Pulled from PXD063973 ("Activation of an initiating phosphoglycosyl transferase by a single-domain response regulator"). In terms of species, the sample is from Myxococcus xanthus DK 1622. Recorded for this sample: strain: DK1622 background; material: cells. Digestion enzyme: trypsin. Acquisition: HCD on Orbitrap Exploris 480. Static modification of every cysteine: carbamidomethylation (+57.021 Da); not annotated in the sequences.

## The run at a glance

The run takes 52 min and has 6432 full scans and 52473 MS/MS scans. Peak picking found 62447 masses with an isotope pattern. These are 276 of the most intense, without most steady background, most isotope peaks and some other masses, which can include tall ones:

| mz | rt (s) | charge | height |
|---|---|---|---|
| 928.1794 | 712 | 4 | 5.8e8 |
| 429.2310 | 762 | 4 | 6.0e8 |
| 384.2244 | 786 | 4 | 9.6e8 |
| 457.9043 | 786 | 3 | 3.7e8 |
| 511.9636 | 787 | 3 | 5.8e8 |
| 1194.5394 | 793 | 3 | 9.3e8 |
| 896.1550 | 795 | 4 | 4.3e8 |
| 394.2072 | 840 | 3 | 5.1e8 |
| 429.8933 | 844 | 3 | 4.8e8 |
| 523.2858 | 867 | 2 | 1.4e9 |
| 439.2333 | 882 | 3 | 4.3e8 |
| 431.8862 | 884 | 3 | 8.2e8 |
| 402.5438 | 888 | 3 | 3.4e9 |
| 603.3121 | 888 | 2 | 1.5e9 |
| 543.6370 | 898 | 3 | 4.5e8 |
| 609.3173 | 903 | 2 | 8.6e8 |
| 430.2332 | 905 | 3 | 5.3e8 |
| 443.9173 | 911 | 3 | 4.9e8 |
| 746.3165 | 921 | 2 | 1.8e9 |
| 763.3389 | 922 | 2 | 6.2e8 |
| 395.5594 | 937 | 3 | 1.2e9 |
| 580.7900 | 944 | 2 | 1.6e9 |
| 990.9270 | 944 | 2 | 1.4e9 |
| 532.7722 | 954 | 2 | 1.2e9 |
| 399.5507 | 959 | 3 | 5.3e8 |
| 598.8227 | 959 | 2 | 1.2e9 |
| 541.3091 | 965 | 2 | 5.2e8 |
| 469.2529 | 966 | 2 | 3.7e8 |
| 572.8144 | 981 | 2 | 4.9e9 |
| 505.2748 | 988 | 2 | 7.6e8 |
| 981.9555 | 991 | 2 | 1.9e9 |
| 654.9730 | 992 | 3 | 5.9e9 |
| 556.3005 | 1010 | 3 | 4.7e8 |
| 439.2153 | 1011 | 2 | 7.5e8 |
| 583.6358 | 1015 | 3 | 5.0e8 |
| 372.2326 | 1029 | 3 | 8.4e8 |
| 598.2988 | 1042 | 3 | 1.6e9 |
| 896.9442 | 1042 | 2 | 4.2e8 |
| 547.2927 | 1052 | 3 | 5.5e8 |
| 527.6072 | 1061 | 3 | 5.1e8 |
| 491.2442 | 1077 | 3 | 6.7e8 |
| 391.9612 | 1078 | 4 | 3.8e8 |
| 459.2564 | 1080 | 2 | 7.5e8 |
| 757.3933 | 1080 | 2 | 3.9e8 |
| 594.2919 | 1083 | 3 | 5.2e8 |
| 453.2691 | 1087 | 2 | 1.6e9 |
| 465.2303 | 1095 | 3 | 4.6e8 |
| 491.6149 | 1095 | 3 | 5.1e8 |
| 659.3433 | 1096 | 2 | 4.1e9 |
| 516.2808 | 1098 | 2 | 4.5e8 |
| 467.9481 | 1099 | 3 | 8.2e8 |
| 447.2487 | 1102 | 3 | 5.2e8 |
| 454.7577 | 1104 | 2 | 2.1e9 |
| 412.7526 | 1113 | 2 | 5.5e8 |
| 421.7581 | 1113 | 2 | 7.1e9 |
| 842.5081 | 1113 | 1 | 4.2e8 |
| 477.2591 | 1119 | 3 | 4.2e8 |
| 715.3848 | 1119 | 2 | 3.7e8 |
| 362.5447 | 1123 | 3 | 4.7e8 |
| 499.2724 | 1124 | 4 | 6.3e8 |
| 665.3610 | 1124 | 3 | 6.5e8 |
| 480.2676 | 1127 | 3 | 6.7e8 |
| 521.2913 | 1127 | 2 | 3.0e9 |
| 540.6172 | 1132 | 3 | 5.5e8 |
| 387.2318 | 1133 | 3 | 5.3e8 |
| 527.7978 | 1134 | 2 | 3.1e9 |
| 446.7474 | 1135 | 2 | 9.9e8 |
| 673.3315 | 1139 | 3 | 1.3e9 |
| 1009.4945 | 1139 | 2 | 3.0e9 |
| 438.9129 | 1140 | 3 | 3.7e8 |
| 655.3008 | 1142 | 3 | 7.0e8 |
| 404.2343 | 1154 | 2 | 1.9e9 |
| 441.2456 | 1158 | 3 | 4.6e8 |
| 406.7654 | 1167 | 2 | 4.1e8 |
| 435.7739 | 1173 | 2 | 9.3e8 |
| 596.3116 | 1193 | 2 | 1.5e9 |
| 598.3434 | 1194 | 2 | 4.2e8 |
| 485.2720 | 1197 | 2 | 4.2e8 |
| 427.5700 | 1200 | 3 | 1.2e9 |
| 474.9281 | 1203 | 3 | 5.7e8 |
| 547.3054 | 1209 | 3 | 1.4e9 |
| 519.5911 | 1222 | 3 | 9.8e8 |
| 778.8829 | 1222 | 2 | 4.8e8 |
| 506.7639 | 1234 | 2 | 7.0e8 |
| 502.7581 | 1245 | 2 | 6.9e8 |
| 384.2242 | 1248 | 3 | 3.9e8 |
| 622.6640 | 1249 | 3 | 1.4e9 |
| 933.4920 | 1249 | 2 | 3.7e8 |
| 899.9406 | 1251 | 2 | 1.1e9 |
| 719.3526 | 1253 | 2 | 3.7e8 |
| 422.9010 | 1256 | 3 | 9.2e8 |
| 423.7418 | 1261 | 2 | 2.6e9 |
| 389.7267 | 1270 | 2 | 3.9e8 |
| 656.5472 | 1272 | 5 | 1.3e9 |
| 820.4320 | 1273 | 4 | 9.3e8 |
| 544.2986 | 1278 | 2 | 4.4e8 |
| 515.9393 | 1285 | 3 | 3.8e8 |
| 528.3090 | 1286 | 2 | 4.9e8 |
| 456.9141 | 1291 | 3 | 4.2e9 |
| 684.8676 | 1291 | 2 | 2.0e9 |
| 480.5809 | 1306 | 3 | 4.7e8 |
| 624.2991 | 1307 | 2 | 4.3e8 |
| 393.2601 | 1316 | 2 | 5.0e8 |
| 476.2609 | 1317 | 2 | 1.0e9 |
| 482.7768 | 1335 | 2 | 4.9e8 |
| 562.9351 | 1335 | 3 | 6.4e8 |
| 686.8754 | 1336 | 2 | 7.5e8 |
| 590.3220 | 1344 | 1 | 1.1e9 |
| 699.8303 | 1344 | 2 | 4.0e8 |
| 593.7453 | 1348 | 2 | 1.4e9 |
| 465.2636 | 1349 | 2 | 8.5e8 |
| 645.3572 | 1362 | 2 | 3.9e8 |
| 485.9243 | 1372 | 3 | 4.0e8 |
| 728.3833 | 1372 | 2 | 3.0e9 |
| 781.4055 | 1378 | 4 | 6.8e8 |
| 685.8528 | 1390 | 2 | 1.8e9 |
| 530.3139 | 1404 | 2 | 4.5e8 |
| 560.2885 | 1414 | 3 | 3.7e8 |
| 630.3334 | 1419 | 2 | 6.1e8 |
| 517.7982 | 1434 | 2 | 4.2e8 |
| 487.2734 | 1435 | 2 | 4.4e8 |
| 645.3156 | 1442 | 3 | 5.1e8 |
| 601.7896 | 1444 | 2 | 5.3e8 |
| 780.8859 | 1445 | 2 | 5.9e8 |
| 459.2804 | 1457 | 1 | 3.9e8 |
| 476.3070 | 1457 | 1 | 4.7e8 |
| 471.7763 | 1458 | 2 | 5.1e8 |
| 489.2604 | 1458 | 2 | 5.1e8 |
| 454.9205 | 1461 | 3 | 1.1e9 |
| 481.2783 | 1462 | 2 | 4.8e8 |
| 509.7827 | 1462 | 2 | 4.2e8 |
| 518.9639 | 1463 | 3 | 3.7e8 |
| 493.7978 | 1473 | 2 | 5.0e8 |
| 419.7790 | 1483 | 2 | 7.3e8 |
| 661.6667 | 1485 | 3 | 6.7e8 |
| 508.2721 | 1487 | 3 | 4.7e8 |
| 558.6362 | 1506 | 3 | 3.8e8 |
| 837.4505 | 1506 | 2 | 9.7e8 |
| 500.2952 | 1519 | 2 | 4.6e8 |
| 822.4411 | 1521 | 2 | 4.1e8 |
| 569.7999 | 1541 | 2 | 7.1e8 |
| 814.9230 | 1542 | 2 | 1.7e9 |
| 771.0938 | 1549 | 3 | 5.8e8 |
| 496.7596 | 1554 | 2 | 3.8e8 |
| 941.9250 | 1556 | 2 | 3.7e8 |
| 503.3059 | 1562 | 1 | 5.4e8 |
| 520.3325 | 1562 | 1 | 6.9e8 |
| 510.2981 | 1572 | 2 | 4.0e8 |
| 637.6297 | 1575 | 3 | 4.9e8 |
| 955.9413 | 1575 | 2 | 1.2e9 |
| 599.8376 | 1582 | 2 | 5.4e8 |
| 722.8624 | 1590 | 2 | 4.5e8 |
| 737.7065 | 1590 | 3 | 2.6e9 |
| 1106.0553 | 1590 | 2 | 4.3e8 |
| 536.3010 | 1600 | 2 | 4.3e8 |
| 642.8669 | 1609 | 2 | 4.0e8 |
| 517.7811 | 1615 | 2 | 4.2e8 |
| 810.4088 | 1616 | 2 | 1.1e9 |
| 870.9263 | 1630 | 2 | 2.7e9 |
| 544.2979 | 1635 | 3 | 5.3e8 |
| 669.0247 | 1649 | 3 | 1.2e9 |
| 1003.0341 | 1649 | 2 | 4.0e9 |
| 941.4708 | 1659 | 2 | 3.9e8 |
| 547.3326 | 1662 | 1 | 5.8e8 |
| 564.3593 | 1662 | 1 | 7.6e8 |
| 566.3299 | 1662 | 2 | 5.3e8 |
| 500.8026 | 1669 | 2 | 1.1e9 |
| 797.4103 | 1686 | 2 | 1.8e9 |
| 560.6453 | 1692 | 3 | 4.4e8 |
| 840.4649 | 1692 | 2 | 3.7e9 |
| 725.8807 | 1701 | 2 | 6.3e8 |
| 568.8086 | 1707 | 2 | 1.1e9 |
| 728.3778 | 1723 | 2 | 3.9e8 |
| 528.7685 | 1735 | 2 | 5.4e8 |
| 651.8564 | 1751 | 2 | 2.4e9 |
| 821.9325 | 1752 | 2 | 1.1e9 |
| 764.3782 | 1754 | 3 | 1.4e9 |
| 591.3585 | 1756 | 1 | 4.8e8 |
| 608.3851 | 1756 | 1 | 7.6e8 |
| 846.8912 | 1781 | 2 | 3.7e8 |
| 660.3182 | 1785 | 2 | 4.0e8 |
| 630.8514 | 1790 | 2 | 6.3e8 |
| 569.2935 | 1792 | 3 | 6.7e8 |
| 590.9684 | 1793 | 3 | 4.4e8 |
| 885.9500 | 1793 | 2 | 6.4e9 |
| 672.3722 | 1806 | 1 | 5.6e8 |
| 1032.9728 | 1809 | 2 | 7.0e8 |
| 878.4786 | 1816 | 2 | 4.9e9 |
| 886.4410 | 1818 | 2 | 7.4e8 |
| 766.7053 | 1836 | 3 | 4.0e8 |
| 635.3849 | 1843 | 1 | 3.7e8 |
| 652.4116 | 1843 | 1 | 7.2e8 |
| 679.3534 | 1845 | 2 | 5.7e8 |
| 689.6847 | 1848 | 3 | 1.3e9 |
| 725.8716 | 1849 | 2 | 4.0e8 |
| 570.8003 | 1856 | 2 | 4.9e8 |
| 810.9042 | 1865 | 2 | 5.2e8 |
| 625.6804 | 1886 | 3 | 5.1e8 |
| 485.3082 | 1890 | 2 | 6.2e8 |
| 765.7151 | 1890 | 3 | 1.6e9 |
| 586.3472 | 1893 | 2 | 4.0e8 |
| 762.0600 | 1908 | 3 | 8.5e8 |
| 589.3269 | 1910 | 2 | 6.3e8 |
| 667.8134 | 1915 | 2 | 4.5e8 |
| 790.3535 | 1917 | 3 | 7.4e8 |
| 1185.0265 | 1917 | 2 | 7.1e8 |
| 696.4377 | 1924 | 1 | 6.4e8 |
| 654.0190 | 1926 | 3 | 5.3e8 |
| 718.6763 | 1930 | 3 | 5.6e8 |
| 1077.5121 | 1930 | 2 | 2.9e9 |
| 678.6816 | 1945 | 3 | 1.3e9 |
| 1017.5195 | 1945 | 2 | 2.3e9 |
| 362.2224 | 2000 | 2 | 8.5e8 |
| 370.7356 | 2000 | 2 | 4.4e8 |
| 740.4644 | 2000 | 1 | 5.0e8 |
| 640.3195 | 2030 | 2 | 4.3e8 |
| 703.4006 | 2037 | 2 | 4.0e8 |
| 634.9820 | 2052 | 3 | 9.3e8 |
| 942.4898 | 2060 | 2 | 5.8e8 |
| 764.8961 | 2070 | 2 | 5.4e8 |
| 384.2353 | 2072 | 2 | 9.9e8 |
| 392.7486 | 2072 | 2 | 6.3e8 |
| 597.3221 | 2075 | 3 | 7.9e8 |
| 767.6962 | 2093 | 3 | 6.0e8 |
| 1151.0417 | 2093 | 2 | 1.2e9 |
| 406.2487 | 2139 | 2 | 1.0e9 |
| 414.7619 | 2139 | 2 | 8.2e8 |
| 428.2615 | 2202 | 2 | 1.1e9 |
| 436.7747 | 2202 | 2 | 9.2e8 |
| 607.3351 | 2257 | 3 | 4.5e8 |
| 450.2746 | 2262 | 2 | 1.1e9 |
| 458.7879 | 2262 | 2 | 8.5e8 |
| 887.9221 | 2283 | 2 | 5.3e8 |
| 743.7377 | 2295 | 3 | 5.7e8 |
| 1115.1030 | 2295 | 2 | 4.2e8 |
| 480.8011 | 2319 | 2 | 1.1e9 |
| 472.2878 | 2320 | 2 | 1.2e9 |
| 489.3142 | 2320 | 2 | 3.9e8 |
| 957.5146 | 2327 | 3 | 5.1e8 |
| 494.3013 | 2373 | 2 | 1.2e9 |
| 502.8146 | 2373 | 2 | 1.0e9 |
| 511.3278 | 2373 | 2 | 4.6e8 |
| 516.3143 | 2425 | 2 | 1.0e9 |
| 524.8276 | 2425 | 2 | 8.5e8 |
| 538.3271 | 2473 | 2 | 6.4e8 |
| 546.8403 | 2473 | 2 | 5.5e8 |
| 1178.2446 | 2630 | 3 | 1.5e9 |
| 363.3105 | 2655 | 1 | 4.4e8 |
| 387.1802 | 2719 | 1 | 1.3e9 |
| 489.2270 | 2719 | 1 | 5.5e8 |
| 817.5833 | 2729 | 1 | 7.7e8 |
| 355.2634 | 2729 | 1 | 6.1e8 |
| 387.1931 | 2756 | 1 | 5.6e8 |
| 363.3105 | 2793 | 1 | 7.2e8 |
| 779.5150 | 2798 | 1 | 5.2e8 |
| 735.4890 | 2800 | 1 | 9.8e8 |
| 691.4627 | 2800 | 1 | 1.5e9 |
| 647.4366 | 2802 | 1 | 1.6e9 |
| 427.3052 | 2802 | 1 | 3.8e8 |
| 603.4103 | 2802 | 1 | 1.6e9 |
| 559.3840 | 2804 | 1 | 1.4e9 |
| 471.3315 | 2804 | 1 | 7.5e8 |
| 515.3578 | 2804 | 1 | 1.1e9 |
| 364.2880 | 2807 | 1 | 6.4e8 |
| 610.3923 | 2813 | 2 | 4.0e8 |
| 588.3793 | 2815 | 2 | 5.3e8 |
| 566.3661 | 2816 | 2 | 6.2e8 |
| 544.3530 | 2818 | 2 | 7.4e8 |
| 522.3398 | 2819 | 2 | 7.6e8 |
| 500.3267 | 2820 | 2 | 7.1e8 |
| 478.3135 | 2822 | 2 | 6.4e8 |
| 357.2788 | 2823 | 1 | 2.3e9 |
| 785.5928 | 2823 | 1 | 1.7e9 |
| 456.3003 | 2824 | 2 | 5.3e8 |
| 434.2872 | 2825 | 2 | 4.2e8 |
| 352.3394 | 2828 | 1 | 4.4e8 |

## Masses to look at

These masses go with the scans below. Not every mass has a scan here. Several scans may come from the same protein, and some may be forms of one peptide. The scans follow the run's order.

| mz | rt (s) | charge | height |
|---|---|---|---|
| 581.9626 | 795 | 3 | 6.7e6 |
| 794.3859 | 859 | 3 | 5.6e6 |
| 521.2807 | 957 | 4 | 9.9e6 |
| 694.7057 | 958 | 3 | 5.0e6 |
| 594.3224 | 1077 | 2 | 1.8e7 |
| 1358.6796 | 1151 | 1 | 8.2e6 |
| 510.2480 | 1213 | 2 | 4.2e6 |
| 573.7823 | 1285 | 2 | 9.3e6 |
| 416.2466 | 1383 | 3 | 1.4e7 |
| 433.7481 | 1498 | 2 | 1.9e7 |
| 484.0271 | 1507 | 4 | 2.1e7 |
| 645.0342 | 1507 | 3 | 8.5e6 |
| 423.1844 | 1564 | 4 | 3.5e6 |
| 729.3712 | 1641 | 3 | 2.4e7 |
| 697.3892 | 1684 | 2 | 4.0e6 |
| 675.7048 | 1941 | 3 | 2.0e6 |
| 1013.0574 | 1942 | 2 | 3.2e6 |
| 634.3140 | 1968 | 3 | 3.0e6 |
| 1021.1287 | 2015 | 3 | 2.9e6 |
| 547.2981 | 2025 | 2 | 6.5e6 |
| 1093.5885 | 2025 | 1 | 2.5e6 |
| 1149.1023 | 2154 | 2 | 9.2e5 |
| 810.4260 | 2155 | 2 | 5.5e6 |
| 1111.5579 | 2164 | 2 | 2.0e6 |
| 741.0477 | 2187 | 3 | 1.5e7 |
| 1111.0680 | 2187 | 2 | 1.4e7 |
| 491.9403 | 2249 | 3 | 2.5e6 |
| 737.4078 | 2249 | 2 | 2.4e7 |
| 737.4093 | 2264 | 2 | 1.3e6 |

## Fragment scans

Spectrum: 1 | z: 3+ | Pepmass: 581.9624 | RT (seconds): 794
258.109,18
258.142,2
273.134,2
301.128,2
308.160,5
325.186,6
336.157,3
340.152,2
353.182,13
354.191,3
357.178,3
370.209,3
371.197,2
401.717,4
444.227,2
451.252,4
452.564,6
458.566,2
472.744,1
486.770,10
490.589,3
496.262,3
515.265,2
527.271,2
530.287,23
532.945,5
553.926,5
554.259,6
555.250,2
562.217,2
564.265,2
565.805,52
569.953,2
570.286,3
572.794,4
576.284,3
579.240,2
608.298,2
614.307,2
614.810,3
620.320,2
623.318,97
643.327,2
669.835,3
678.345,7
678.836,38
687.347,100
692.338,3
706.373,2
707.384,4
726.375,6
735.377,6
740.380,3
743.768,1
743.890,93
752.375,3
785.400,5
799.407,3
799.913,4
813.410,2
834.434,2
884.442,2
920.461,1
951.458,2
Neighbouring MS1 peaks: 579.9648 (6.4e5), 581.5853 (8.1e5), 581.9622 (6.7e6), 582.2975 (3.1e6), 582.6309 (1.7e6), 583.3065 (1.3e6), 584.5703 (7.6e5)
Candidate: EQLQDASAVAAQSNRR (confidence 99%)
Protein: Response regulator (MXAN_6627, Q1CXX8)
What each peak is:
mz,ion
401.717,y7^2+
451.252,y8^2+ +V
486.770,y9^2+ +A
530.287,y10^2+ +S
565.805,y11^2+ +A
623.318,y12^2+ +D
687.347,y13^2+ +Q
458.566,y13^3+
743.890,y14^2+ +L
496.262,y14^3+
258.109,b2 +EQ
371.197,b3 +L
515.265,y4-NH3
643.327,y5-NH3
614.810,y12-NH3^2+
678.345,y13-H2O^2+
678.836,y13-NH3^2+
735.377,y14-NH3^2+
799.407,y15-NH3^2+
353.182,b3-H2O
576.284,p-NH3^3+
357.178,int(LQD)
370.209,int(QLQ)
799.913,y15-NH3^2+ 13C

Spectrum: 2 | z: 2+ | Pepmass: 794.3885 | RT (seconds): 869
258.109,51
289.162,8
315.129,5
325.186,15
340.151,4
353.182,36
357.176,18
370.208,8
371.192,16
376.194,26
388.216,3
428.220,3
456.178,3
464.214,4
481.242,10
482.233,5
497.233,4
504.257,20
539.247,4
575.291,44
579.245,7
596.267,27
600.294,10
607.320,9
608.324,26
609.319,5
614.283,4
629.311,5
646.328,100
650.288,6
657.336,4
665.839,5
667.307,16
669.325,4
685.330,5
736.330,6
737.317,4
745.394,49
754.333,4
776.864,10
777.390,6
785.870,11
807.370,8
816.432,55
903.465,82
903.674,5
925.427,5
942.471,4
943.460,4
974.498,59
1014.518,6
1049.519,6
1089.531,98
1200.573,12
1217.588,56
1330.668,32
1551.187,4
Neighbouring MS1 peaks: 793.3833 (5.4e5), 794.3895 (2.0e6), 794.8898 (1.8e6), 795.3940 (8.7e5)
Relative to scan 1, the neutral mass is about 156.10 Da lighter. Shared peaks include that scan's b2 and b3. Moved by the same mass, divided by the ion's charge: scan 1's y14^2+ to 665.839 (y13^2+ here).
Candidate: EQLQDASAVAAQSNR (confidence 99%)
Protein: Response regulator (MXAN_6627, Q1CXX8)
What each peak is:
mz,ion
289.162,y2 +NR
376.194,y3 +S
504.257,y4 +Q
575.291,y5 +A
646.328,y6 +A
745.394,y7 +V
816.432,y8 +A
903.465,y9 +S
974.498,y10 +A
1089.531,y11 +D
1217.588,y12 +Q
1330.668,y13 +L
665.839,y13^2+
258.109,b2 +EQ
371.192,b3 +L
614.283,b5 +QD
600.294,y12-H2O^2+
353.182,b3-H2O
481.242,b4-H2O
596.267,b5-H2O
667.307,b6-H2O
754.333,b7-H2O
925.427,b9-NH3
785.870,p-NH3^2+
315.129,int(QDA)
357.176,int(LQD)
370.208,int(QLQ)

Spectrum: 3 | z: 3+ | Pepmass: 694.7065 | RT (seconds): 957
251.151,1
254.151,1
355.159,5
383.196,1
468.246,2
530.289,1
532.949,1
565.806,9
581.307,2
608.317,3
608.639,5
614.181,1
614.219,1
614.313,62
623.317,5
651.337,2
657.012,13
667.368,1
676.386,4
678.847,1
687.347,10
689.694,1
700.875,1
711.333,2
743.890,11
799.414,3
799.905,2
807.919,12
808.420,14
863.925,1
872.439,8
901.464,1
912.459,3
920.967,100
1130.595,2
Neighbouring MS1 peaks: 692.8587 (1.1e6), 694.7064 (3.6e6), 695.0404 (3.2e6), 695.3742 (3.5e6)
Relative to scan 1, the neutral mass is about 338.23 Da heavier. Recurring here: scan 1's y10^2+, y11^2+, y12^2+, y13^2+ and y14^2+.
Candidate: IKPEQLQDASAVAAQSNRR (confidence 90%)
Protein: Response regulator (MXAN_6627, Q1CXX8)
What each peak is:
mz,ion
530.289,y10^2+
1130.595,y11 +A
565.806,y11^2+
623.317,y12^2+ +D
687.347,y13^2+ +Q
743.890,y14^2+ +L
807.919,y15^2+ +Q
872.439,y16^2+ +E
920.967,y17^2+ +P
657.012,y18^3+ +K
614.313,y12-H2O^2+
799.414,y15-NH3^2+
863.925,y16-NH3^2+
912.459,y17-NH3^2+
468.246,b8-NH3^2+
355.159,int(PEQ)
711.333,int(PEQLQD)
808.420,y15^2+ 13C

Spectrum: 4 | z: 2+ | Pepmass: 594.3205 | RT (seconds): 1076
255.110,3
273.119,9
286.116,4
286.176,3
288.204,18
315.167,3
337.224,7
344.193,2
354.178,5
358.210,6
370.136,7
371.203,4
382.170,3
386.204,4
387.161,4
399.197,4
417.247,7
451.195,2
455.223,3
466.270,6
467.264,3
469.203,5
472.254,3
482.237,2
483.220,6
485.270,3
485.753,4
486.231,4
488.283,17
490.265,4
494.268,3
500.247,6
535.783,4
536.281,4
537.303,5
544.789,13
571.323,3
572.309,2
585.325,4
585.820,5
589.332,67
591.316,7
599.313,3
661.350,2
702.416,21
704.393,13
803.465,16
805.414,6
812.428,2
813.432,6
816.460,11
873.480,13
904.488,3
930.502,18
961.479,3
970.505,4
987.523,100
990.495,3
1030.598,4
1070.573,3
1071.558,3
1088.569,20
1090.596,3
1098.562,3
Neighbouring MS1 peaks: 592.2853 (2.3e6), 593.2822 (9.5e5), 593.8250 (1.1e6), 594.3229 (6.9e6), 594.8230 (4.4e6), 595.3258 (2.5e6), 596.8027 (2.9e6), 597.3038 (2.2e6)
Candidate: VTGGGNITAEIR (confidence 99%)
Protein: Response regulator (MXAN_6627, Q1CXX8)
What each peak is:
mz,ion
288.204,y2 +IR
417.247,y3 +E
488.283,y4 +A
589.332,y5 +T
702.416,y6 +I
816.460,y7 +N
873.480,y8 +G
930.502,y9 +G
987.523,y10 +G
494.268,y10^2+
1088.569,y11 +T
544.789,y11^2+
315.167,b4
486.231,b6 +GN
599.313,b7 +I
571.323,y5-H2O
572.309,y5-NH3
970.505,y10-NH3
485.753,y10-NH3^2+
535.783,y11-H2O^2+
536.281,y11-NH3^2+
354.178,b5-H2O
469.203,b6-NH3
273.119,int(TGGG)
286.116,int(GGGN)
286.176,int(ITA)
386.204,int(GNIT)

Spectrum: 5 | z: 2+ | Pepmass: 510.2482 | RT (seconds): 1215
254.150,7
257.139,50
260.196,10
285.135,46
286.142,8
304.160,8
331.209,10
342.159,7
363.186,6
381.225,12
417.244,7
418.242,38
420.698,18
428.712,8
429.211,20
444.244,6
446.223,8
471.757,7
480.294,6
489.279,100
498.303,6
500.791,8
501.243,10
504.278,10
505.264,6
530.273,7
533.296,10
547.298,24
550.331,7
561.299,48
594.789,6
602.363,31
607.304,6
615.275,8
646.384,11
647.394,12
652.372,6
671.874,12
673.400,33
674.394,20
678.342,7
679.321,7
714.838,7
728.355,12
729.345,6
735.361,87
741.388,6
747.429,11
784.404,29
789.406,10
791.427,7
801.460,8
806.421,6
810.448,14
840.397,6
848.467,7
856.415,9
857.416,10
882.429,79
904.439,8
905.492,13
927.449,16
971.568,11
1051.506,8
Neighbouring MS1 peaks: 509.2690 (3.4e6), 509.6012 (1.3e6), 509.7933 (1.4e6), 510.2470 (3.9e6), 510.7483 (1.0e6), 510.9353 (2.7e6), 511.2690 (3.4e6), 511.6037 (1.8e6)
Candidate: HFGMPFRQ (confidence 99%)
Protein: Large ribosomal subunit protein uL5 (rplE, A0A4Y6CCR0)
What each peak is:
mz,ion
547.298,y4
678.342,y5 +M
735.361,y6 +G
882.429,y7 +F
285.135,b2 +HF
342.159,b3 +G
530.273,y4-NH3
257.139,a2
501.243,p-H2O^2+
Further peaks fit a co-eluting peptide: DADQKGLQAIASGVR (3+), giving y3 331.209, y4 418.242, y5 489.279, y6 602.363, b6 615.275, y7 673.400, b7 728.355, y8 801.460, b8 856.415, b9 927.449, y10 971.568

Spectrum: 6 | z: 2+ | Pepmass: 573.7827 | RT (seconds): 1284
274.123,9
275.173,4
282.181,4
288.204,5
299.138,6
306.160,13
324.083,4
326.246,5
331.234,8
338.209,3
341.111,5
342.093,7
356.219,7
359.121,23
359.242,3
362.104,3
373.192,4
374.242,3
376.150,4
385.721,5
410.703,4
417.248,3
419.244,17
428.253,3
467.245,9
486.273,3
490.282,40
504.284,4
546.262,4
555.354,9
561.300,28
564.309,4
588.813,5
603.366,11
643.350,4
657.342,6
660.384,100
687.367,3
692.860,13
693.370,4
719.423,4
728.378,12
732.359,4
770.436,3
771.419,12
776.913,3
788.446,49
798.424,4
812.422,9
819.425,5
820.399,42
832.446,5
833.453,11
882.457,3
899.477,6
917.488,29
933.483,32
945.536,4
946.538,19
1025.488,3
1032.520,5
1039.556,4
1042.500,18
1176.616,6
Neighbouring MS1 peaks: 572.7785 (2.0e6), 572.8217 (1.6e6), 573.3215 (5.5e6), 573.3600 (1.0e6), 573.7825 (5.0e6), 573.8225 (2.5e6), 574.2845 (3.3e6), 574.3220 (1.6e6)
Candidate: NDEQGLALMR (confidence 99%)
Protein: Large ribosomal subunit protein uL5 (rplE, A0A4Y6CCR0)
What each peak is:
mz,ion
306.160,y2 +MR
419.244,y3 +L
490.282,y4 +A
603.366,y5 +L
660.384,y6 +G
788.446,y7 +Q
917.488,y8 +E
1032.520,y9 +D
359.121,b3 +NDE
771.419,y7-NH3
899.477,y8-H2O
341.111,b3-H2O
342.093,b3-NH3

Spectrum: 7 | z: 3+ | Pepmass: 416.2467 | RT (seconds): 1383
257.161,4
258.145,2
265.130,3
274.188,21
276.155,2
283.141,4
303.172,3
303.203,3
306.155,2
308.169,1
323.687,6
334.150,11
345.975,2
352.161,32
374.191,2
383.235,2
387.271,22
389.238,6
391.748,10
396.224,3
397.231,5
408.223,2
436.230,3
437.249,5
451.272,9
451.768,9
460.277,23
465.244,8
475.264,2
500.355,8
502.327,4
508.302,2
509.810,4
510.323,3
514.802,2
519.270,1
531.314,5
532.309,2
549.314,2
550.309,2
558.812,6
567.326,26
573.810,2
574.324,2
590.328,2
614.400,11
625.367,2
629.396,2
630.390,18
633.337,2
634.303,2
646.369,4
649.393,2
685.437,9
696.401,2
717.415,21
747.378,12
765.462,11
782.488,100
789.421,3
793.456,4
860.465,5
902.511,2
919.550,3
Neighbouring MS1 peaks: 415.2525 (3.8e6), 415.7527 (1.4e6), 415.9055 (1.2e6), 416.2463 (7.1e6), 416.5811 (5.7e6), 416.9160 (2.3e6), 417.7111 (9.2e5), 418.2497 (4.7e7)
Candidate: LDVHPANLIVR (confidence 99%)
Protein: Response regulator (MXAN_6627, Q1CXX8)
What each peak is:
mz,ion
274.188,y2 +VR
387.271,y3 +I
500.355,y4 +L
614.400,y5 +N
685.437,y6 +A
782.488,y7 +P
391.748,y7^2+
919.550,y8 +H
460.277,y8^2+
509.810,y9^2+ +V
567.326,y10^2+ +D
465.244,b4
633.337,b6 +PA
747.378,b7 +N
374.191,b7^2+
860.465,b8 +L
257.161,y2-NH3
765.462,y7-NH3
383.235,y7-NH3^2+
902.511,y8-NH3
451.768,y8-NH3^2+
558.812,y10-NH3^2+
308.169,b6-H2O^2+
437.249,a4
283.141,int(PAN)
306.155,int(HPA)
352.161,int(DVH)
396.224,int(PANL)

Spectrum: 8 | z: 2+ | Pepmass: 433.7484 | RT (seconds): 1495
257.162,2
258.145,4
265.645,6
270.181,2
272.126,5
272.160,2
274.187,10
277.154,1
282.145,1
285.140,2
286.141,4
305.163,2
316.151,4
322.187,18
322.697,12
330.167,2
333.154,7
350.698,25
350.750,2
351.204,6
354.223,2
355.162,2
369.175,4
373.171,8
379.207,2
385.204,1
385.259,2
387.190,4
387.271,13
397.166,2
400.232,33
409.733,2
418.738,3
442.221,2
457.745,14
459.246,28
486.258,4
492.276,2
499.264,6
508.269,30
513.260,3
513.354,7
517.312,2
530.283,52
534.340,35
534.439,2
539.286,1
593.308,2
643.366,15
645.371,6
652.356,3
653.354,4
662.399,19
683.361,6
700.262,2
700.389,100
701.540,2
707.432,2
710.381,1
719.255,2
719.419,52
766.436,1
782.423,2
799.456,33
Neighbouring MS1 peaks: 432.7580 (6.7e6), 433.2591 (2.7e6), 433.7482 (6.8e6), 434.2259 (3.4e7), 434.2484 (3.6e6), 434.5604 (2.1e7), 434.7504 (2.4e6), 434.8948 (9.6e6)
Candidate: FGQFLVR (confidence 99%)
Protein: Response regulator (MXAN_6627, Q1CXX8)
What each peak is:
mz,ion
274.187,y2 +VR
387.271,y3 +L
534.340,y4 +F
662.399,y5 +Q
719.419,y6 +G
333.154,b3 +FGQ
593.308,b5 +FL
257.162,y2-NH3
517.312,y4-NH3
645.371,y5-NH3
305.163,a3
Further peaks fit a co-eluting peptide: DGITDVGLAHFR (3+), giving b3 286.141, y2 322.187, b4 387.190, y3 459.246, y4 530.283, y5 643.366, y6 700.389, y7 799.456

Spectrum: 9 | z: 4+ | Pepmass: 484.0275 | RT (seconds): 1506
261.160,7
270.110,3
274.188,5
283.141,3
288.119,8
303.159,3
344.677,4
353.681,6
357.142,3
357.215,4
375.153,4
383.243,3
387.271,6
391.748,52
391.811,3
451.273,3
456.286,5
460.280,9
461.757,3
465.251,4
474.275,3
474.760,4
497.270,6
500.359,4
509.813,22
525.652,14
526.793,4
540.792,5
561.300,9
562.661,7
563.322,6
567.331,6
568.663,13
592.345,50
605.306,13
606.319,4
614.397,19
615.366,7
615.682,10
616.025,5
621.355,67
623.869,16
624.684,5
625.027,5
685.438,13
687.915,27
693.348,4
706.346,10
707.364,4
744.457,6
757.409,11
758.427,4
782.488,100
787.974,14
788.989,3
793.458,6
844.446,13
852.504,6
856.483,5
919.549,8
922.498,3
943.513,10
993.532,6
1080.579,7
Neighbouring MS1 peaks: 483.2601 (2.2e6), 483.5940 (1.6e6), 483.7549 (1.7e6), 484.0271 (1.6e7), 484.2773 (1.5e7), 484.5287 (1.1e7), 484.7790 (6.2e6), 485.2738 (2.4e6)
Compared with scan 7, the neutral mass is about 686.36 Da heavier. The peaks in common include that scan's y5, y6, y7, y7^2+, y8, y8^2+, y9^2+ and y10^2+.
Candidate: ASAESIKLDVHPANLIVR (confidence 99%)
Protein: Response regulator (MXAN_6627, Q1CXX8)
What each peak is:
mz,ion
274.188,y2 +VR
387.271,y3 +I
500.359,y4 +L
614.397,y5 +N
685.438,y6 +A
782.488,y7 +P
391.748,y7^2+
919.549,y8 +H
460.280,y8^2+
509.813,y9^2+ +V
567.331,y10^2+ +D
623.869,y11^2+ +L
687.915,y12^2+ +K
744.457,y13^2+ +I
787.974,y14^2+ +S
525.652,y14^3+
852.504,y15^2+ +E
568.663,y15^3+
592.345,y16^3+ +A
621.355,y17^3+ +S
270.110,int(SAE-H2O)
283.141,int(PAN)
288.119,int(SAE)
357.215,int(KLD)
375.153,int(SAES)
456.286,int(KLDV)

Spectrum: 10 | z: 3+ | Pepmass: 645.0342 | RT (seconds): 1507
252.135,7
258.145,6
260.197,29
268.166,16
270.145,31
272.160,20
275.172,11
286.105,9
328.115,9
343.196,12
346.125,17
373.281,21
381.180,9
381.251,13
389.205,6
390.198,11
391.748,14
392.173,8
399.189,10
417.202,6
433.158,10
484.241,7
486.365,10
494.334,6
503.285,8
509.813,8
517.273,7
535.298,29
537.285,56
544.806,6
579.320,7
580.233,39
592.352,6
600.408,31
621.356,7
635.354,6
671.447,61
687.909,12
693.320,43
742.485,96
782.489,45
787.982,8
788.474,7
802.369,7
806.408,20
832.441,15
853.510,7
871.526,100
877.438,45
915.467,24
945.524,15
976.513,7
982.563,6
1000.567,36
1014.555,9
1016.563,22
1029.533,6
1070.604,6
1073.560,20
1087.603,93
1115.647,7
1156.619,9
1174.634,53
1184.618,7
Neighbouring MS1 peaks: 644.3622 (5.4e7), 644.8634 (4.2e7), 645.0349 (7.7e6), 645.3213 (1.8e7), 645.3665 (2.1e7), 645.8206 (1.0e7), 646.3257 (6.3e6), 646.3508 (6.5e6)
The same neutral mass as scan 9, at another charge and at about the same time. Recurring here: scan 9's y7, y7^2+, y9^2+, y12^2+, y14^2+ and y17^3+.
Candidate: ASAESIKLDVHPANLIVR (confidence 90%)
Protein: Response regulator (MXAN_6627, Q1CXX8)
What each peak is:
mz,ion
782.489,y7
391.748,y7^2+
509.813,y9^2+ +VH
687.909,y12^2+ +KLD
787.982,y14^2+ +SI
621.356,y17^3+ +SAE
915.467,b9
1014.555,b10 +V
1115.647,y10-H2O
Further peaks fit a co-eluting peptide: SEPVAIIGMGCR (2+), giving y3 392.173, b5 484.241, y5 580.233, y6 693.320, y8 877.438, y9 976.513, y10 1073.560

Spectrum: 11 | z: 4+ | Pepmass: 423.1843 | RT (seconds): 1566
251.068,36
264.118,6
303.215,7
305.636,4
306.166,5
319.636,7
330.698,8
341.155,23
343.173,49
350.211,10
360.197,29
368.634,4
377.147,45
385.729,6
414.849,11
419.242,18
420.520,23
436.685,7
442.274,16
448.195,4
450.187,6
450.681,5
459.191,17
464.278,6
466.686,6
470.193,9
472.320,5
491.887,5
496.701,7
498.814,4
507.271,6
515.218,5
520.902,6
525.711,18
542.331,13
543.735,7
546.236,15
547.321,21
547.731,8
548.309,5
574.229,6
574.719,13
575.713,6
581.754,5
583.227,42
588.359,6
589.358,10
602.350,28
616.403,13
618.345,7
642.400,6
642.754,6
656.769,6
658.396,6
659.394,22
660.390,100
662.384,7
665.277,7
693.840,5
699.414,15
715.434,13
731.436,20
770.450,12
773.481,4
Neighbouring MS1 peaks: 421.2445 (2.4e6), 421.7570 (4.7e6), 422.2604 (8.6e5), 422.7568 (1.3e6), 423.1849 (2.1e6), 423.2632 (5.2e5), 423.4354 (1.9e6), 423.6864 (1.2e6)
Candidate: unidentified

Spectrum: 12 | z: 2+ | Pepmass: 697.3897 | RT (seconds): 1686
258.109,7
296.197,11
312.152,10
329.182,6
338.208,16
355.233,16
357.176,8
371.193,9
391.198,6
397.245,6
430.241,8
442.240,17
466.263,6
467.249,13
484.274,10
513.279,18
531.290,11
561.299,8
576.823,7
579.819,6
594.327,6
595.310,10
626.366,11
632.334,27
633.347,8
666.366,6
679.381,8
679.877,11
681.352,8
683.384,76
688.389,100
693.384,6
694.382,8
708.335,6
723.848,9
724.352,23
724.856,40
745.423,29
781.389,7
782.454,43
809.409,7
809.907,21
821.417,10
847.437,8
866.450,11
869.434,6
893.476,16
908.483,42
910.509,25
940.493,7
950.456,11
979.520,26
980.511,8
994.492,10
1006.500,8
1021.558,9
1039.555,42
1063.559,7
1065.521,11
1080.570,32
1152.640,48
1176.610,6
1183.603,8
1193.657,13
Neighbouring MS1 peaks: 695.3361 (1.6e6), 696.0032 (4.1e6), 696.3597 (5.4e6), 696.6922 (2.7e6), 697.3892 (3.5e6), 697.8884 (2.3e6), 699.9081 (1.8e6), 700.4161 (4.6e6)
Candidate: VTLTAYLTTGTRP (confidence 99%)
Protein: Methyltransferase, UbiE/COQ5 family (MXAN_3033, Q1D7Y1)
What each peak is:
mz,ion
430.241,y4
531.290,y5 +T
632.334,y6 +T
745.423,y7 +L
908.483,y8 +Y
979.520,y9 +A
1080.570,y10 +T
1193.657,y11 +L
1021.558,b10
513.279,y5-H2O
296.197,b3-H2O
397.245,b4-H2O
688.389,p-H2O^2+

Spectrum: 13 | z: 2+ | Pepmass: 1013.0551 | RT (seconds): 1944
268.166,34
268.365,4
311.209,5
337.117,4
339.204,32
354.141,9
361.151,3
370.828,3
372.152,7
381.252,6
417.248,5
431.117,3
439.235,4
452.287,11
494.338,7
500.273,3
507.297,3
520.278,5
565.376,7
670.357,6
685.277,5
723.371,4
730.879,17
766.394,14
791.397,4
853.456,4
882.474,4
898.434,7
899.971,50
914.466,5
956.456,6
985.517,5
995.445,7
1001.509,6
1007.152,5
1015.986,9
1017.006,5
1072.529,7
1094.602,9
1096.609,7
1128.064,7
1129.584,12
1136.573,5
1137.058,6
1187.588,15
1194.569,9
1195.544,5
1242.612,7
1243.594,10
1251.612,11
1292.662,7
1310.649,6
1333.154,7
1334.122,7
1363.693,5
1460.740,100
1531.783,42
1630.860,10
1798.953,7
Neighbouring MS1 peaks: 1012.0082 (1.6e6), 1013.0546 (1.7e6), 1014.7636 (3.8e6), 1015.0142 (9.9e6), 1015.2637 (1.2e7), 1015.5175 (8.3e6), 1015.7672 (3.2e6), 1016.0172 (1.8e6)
Candidate: LIPAVAPAYQLNEVELER (confidence 99%)
Protein: Response regulator (MXAN_6627, Q1CXX8)
What each peak is:
mz,ion
417.248,y3 +LER
1001.509,y8
1129.584,y9 +Q
1292.662,y10 +Y
1363.693,y11 +A
1460.740,y12 +P
730.879,y12^2+
1531.783,y13 +A
766.394,y13^2+
1630.860,y14 +V
1798.953,y16 +PA
899.971,y16^2+
494.338,b5
565.376,b6 +A
268.166,int(PAV)
339.204,int(PAVA)
381.252,int(IPAV)
507.297,int(PAVAPA)

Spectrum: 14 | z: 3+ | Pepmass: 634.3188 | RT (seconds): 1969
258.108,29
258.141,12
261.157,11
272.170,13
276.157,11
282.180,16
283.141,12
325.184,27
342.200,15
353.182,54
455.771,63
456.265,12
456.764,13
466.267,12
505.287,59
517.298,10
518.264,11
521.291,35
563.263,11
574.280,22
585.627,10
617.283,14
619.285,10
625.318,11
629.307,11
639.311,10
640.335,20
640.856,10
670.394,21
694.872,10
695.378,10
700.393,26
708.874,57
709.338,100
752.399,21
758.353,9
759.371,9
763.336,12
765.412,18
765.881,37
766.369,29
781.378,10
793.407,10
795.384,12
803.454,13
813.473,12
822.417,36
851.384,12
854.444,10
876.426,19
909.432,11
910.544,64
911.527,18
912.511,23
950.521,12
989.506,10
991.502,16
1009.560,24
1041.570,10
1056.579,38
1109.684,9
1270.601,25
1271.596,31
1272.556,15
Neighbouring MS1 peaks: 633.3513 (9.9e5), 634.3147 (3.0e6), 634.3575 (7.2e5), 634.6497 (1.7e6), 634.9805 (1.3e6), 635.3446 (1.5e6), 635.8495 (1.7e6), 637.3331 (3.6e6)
Candidate: EQIIFPEINYDQIEK plus a sodium ion in place of a proton (+21.982 Da), site not determined (confidence 90%)
Protein: Large ribosomal subunit protein uL5 (rplE, A0A4Y6CCR0)
What each peak is:
mz,ion
276.157,y2 +EK
517.298,y4 +QI
795.384,y6 +YD
909.432,y7 +N
1270.601,y10 +PE[+21.9819]I
709.338,y11^2+ +F
765.881,y12^2+ +I
822.417,y13^2+ +I
258.108,b2 +EQ
258.141,y2-H2O
353.182,b3-H2O
466.267,b4-H2O
1271.596,y10 13C

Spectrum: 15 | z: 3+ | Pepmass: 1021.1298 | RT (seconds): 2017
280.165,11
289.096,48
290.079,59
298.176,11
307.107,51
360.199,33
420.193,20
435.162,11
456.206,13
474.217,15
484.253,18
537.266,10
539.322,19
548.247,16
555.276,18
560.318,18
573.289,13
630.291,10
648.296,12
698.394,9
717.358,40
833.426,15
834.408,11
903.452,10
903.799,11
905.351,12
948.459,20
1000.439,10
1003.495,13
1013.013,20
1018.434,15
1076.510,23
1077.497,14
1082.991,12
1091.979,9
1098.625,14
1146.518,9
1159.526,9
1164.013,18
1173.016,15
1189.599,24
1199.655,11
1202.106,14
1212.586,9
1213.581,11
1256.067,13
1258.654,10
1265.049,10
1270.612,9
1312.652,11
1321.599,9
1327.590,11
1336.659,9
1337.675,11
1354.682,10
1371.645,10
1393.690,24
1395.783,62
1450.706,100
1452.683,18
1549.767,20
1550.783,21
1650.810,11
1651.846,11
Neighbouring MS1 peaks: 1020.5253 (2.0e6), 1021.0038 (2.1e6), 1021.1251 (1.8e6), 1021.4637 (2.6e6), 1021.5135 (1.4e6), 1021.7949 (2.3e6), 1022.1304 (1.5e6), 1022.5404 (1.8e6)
Candidate: unidentified
Some peaks fit a peptide that may have been co-isolated: TTSTTVGGFLQDSWSIANR (2+), giving y3 360.199, y5 560.318, y7 833.426, y8 948.459, y9 1076.510, y10 1189.599, y11 1336.659, y12 1393.690, y13 1450.706, y14 1549.767

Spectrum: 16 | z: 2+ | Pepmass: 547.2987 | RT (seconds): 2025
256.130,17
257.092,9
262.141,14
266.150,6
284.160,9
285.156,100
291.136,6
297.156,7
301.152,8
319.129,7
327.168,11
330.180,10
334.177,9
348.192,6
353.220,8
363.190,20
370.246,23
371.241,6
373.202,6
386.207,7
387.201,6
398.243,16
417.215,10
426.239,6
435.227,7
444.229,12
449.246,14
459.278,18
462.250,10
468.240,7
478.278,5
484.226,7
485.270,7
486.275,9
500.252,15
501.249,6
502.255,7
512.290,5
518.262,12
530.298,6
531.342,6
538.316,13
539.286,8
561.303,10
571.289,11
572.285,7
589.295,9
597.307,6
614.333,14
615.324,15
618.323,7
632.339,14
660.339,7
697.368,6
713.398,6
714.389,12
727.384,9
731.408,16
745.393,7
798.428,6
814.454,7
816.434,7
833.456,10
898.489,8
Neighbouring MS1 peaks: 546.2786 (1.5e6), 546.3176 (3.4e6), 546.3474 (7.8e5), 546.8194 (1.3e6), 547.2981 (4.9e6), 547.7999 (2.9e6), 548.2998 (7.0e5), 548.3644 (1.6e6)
Candidate: GLNISFVTTAA (confidence 99%)
Protein: Large ribosomal subunit protein uL5 (rplE, A0A4Y6CCR0)
What each peak is:
mz,ion
262.141,y3 +TAA
363.190,y4 +T
462.250,y5 +V
285.156,b3 +GLN
398.243,b4 +I
485.270,b5 +S
632.339,b6 +F
731.408,b7 +V
468.240,b5-NH3
614.333,b6-H2O
615.324,b6-NH3
713.398,b7-H2O
714.389,b7-NH3
814.454,b8-H2O
370.246,a4
330.180,int(ISF-H2O)
334.177,int(SFV)
348.192,int(ISF)

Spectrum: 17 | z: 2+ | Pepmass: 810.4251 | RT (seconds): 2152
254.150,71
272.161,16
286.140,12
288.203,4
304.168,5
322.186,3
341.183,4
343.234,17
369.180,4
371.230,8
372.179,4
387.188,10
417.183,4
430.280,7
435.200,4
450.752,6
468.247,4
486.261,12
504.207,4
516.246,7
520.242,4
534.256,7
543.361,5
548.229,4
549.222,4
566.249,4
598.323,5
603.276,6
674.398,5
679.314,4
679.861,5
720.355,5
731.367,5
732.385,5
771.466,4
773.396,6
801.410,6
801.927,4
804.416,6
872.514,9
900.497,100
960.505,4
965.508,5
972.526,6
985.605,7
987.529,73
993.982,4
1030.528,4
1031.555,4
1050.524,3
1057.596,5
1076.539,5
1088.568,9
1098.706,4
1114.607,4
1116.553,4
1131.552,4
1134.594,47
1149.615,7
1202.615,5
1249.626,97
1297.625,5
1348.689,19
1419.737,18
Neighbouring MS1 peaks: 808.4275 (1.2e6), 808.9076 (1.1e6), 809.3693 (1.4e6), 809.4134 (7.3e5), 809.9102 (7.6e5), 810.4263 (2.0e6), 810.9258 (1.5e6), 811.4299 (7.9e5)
Candidate: VTAVDFSPEMIAALR (confidence 99%)
Protein: Methyltransferase, UbiE/COQ5 family (MXAN_3033, Q1D7Y1)
What each peak is:
mz,ion
288.203,y2 +LR
430.280,y4 +AA
543.361,y5 +I
674.398,y6 +M
900.497,y8 +PE
450.752,y8^2+
987.529,y9 +S
1134.594,y10 +F
1249.626,y11 +D
1348.689,y12 +V
1419.737,y13 +A
272.161,b3 +VTA
371.230,b4 +V
486.261,b5 +D
720.355,b7 +FS
254.150,b3-H2O
468.247,b5-H2O
343.234,a4
286.140,int(AVD)
387.188,int(TAVD)

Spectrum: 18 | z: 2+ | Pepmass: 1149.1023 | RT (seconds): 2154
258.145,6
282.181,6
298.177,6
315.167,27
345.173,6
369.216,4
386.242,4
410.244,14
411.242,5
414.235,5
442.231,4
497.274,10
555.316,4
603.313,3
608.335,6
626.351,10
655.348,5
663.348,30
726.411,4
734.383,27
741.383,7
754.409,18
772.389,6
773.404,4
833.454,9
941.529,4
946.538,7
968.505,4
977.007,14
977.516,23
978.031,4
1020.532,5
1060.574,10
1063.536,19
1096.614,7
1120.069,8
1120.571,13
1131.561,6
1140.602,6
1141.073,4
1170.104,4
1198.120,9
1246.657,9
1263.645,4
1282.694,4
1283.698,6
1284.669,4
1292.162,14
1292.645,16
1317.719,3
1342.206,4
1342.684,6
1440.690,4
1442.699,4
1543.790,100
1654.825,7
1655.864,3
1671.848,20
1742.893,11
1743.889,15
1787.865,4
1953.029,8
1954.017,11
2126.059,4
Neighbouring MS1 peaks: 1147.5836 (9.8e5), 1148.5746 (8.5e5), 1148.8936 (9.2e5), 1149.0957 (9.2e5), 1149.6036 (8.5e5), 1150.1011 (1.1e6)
Candidate: SAVSPLAQPEAWNLVAPEYVR (confidence 99%)
Protein: Methyltransferase, UbiE/COQ5 family (MXAN_3033, Q1D7Y1)
What each peak is:
mz,ion
663.348,y5
734.383,y6 +A
833.454,y7 +V
946.538,y8 +L
1060.574,y9 +N
1246.657,y10 +W
1543.790,y13 +PEA
772.389,y13^2+
1671.848,y14 +Q
1742.893,y15 +A
1953.029,y17 +PL
977.007,y17^2+
1020.532,y18^2+ +S
258.145,b3 +SAV
345.173,b4 +S
442.231,b5 +P
555.316,b6 +L
626.351,b7 +A
754.409,b8 +Q
1654.825,y14-NH3
968.505,y17-NH3^2+
608.335,b7-H2O
414.235,a5
726.411,a8
1140.602,p-NH3^2+
282.181,int(PLA)
298.177,int(SPL)
369.216,int(SPLA)
977.516,y17^2+ 13C
1743.889,y15 13C
1954.017,y17 13C

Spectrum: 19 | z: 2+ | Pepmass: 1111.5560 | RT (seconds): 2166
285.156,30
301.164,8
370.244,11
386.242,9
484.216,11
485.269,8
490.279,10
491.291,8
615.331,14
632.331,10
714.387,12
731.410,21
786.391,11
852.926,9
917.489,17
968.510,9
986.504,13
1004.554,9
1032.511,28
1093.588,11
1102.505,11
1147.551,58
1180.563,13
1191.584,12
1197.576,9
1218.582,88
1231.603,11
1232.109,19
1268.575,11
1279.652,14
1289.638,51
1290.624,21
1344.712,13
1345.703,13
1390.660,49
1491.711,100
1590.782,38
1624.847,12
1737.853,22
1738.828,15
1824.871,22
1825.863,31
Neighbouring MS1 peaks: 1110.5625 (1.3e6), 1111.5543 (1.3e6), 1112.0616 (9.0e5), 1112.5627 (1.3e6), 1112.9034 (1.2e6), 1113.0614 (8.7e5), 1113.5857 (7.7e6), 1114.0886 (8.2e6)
Against scan 6, this peptide measures about 1075.55 Da heavier. Shared peaks include scan 6's y4, y8 and y9.
Candidate: GLNISFVTTAAN[+0.9840]DEQGLALMR (confidence 99%)
Protein: Large ribosomal subunit protein uL5 (rplE, A0A4Y6CCR0)
What each peak is:
mz,ion
490.279,y4
917.489,y8
1032.511,y9 +D
1147.551,y10 +N[+0.9840]
1218.582,y11 +A
1289.638,y12 +A
1390.660,y13 +T
1491.711,y14 +T
1590.782,y15 +V
1737.853,y16 +F
1824.871,y17 +S
285.156,b3 +GLN
485.269,b5 +IS
632.331,b6 +F
731.410,b7 +V
1004.554,b10 +TTA
714.387,b7-NH3
1825.863,y17 13C

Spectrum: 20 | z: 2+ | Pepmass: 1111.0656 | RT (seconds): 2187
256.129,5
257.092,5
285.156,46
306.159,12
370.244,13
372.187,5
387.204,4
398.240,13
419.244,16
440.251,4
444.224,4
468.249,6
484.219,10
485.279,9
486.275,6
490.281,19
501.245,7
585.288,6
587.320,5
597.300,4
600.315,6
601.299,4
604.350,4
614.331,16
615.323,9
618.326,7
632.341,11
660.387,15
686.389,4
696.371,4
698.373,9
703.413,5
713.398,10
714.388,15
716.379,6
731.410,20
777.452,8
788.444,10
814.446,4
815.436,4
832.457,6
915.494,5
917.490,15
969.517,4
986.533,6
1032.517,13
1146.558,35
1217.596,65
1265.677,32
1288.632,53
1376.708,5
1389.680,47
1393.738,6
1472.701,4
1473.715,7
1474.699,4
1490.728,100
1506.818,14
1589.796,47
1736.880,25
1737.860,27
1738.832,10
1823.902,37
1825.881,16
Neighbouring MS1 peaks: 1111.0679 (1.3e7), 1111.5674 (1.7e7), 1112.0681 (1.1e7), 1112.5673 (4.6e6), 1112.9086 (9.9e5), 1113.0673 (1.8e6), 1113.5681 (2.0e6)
Against scan 19, the neutral mass is about 0.98 Da lighter. Recurring here: that scan's b3, b6, b7, y4, y8 and y9. Moved by the same mass: scan 19's y10 to 1146.558, y11 to 1217.596, y12 to 1288.632, y13 to 1389.680, y14 to 1490.728.
Candidate: GLNISFVTTAANDEQGLALMR (confidence 99%)
Protein: Large ribosomal subunit protein uL5 (rplE, A0A4Y6CCR0)
What each peak is:
mz,ion
306.159,y2 +MR
419.244,y3 +L
490.281,y4 +A
660.387,y6 +GL
788.444,y7 +Q
917.490,y8 +E
1032.517,y9 +D
1146.558,y10 +N
1217.596,y11 +A
1288.632,y12 +A
1389.680,y13 +T
1490.728,y14 +T
1589.796,y15 +V
1736.880,y16 +F
1823.902,y17 +S
285.156,b3 +GLN
398.240,b4 +I
632.341,b6 +SF
731.410,b7 +V
832.457,b8 +T
1473.715,y14-NH3
468.249,b5-NH3
614.331,b6-H2O
713.398,b7-H2O
714.388,b7-NH3
814.446,b8-H2O
815.436,b8-NH3
915.494,b9-H2O
986.533,b10-H2O
370.244,a4
604.350,a6
703.413,a7
Further peaks fit a co-eluting peptide: SSVLDTILQPDLYPELYKK (2+), giving b7 716.379, y6 777.452, y10 1265.677, y11 1393.738, y12 1506.818

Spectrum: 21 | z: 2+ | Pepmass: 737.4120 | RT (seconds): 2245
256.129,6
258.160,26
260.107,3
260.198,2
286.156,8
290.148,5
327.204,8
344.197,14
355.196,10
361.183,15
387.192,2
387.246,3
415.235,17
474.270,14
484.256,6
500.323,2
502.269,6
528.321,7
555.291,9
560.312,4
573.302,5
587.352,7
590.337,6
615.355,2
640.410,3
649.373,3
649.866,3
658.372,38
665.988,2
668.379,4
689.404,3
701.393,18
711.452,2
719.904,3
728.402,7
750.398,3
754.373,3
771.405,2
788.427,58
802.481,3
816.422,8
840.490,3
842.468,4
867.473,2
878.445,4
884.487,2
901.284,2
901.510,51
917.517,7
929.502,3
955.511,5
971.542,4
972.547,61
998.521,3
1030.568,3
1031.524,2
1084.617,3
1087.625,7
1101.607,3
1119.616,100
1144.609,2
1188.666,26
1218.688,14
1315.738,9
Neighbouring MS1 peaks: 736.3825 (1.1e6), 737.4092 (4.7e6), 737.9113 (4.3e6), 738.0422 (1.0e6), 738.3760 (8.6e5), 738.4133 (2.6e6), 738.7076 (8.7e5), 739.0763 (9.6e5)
Candidate: GTPVFALSNLLADR (confidence 90%)
Protein: Response regulator (MXAN_6627, Q1CXX8)
What each peak is:
mz,ion
290.148,y2 +DR
361.183,y3 +A
474.270,y4 +L
587.352,y5 +L
701.393,y6 +N
788.427,y7 +S
901.510,y8 +L
972.547,y9 +A
1119.616,y10 +F
560.312,y10^2+
1218.688,y11 +V
1315.738,y12 +P
658.372,y12^2+
256.129,b3 +GTP
355.196,b4 +V
502.269,b5 +F
573.302,b6 +A
771.405,y7-NH3
884.487,y8-NH3
1101.607,y10-H2O
649.373,y12-H2O^2+
649.866,y12-NH3^2+
484.256,b5-H2O
555.291,b6-H2O
668.379,b7-H2O
327.204,a4
728.402,p-H2O^2+
344.197,int(PVF)
415.235,int(PVFA)
528.321,int(PVFAL)
615.355,int(PVFALS)

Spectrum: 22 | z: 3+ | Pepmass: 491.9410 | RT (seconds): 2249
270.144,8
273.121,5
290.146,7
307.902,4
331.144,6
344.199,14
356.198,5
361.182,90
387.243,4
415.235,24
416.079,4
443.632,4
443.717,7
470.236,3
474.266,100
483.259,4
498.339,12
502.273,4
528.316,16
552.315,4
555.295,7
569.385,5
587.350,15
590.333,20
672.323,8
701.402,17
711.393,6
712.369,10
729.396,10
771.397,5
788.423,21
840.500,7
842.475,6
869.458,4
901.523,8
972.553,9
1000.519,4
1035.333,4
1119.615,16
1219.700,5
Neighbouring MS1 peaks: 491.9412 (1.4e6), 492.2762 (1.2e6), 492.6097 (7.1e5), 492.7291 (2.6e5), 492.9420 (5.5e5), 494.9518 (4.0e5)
Same neutral mass as scan 21, in a different charge state and at about the same time. Recurring here: that scan's y3, y4, y5, y6, y7, y8, y9 and y10.
Candidate: GTPVFALSNLLADR (confidence 99%)
Protein: Response regulator (MXAN_6627, Q1CXX8)
What each peak is:
mz,ion
290.146,y2 +DR
361.182,y3 +A
474.266,y4 +L
587.350,y5 +L
701.402,y6 +N
788.423,y7 +S
901.523,y8 +L
972.553,y9 +A
1119.615,y10 +F
502.273,b5
273.121,y2-NH3
771.397,y7-NH3
555.295,b6-H2O
869.458,b9-H2O
344.199,int(PVF)
415.235,int(PVFA)
528.316,int(PVFAL)

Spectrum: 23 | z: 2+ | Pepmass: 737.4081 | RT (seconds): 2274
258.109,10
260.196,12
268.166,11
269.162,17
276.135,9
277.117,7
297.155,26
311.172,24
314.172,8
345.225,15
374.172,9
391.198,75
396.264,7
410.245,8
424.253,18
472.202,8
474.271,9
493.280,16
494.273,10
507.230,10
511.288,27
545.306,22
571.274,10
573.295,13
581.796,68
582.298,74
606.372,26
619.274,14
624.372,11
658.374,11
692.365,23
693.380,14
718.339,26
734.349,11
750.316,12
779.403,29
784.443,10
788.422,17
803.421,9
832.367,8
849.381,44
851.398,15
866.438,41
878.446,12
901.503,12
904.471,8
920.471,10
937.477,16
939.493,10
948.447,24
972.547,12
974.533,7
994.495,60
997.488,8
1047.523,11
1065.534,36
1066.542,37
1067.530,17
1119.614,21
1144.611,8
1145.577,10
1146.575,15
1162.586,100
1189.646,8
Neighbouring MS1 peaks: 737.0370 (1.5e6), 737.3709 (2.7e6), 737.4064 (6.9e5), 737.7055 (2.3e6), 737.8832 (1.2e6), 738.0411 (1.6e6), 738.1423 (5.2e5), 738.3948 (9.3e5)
The same neutral mass as scan 22, at another charge and at about the same time. Recurring here: scan 22's y4, y7, y8, y9 and y10.
Candidate: GTPVFALSNLLADR (confidence 90%)
Protein: Response regulator (MXAN_6627, Q1CXX8)
What each peak is:
mz,ion
474.271,y4
788.422,y7 +SNL
901.503,y8 +L
972.547,y9 +A
1119.614,y10 +F
658.374,y12^2+ +PV
573.295,b6
Further peaks fit a co-eluting peptide: VDVQEFMVVPAGASSFAEGLR (3+), giving b3 314.172, y3 345.225, y5 545.306, b5 571.274, b6 718.339, y7 779.403, b7 849.381, y8 866.438, y9 937.477, b8 948.447, y10 994.495, b9 1047.523, y11 1065.534, y12 1162.586

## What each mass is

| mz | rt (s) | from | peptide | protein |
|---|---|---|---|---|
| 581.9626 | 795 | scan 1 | EQLQDASAVAAQSNRR | Response regulator (Q1CXX8) |
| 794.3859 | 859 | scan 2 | EQLQDASAVAAQSNR | Response regulator (Q1CXX8) |
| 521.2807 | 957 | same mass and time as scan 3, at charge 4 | IKPEQLQDASAVAAQSNRR | Response regulator (Q1CXX8) |
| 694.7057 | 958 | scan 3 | IKPEQLQDASAVAAQSNRR | Response regulator (Q1CXX8) |
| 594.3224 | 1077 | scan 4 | VTGGGNITAEIR | Response regulator (Q1CXX8) |
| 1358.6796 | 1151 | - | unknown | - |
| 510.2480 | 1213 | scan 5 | HFGMPFRQ | rplE |
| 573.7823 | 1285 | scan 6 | NDEQGLALMR | rplE |
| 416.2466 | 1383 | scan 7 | LDVHPANLIVR | Response regulator (Q1CXX8) |
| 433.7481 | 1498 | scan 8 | FGQFLVR | Response regulator (Q1CXX8) |
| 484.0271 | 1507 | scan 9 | ASAESIKLDVHPANLIVR | Response regulator (Q1CXX8) |
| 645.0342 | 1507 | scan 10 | ASAESIKLDVHPANLIVR | Response regulator (Q1CXX8) |
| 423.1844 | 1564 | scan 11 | unknown | - |
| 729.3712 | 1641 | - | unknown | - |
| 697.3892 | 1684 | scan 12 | VTLTAYLTTGTRP | Methyltransferase, UbiE/COQ5 family (Q1D7Y1) |
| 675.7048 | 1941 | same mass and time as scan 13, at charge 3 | LIPAVAPAYQLNEVELER | Response regulator (Q1CXX8) |
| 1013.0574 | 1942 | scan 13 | LIPAVAPAYQLNEVELER | Response regulator (Q1CXX8) |
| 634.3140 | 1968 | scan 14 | EQIIFPEINYDQIEK with a sodium ion in place of a proton (+21.982 Da); the site is not settled | rplE |
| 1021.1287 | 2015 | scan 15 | unknown | - |
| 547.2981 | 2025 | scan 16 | GLNISFVTTAA | rplE |
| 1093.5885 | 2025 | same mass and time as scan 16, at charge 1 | GLNISFVTTAA | rplE |
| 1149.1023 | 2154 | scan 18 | SAVSPLAQPEAWNLVAPEYVR | Methyltransferase, UbiE/COQ5 family (Q1D7Y1) |
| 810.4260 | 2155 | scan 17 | VTAVDFSPEMIAALR | Methyltransferase, UbiE/COQ5 family (Q1D7Y1) |
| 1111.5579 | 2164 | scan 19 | GLNISFVTTAAN[+0.9840]DEQGLALMR | rplE |
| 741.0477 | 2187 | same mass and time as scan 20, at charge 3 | GLNISFVTTAANDEQGLALMR | rplE |
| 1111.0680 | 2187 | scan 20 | GLNISFVTTAANDEQGLALMR | rplE |
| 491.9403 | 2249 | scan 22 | GTPVFALSNLLADR | Response regulator (Q1CXX8) |
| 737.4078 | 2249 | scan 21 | GTPVFALSNLLADR | Response regulator (Q1CXX8) |
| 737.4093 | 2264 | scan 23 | GTPVFALSNLLADR | Response regulator (Q1CXX8) |

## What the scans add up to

- Scans 1, 2, 3, 4, 7, 8, 9, 10, 13, 21, 22 and 23: 9 peptides of Response regulator (MXAN_6627, Q1CXX8). These scans cover residues 192-203, 280-300, 304-322, 369-386 and 407-424 of its 470 residues.
- Scans 5, 6, 14, 16, 19 and 20: 5 peptides of Large ribosomal subunit protein uL5 (rplE, A0A4Y6CCR0). These scans cover residues 172-186 and 189-217 of its 217 residues.
- Scans 12, 17 and 18: 3 peptides of Methyltransferase, UbiE/COQ5 family (MXAN_3033, Q1D7Y1). These scans cover residues 2-22, 68-82 and 257-269 of its 269 residues.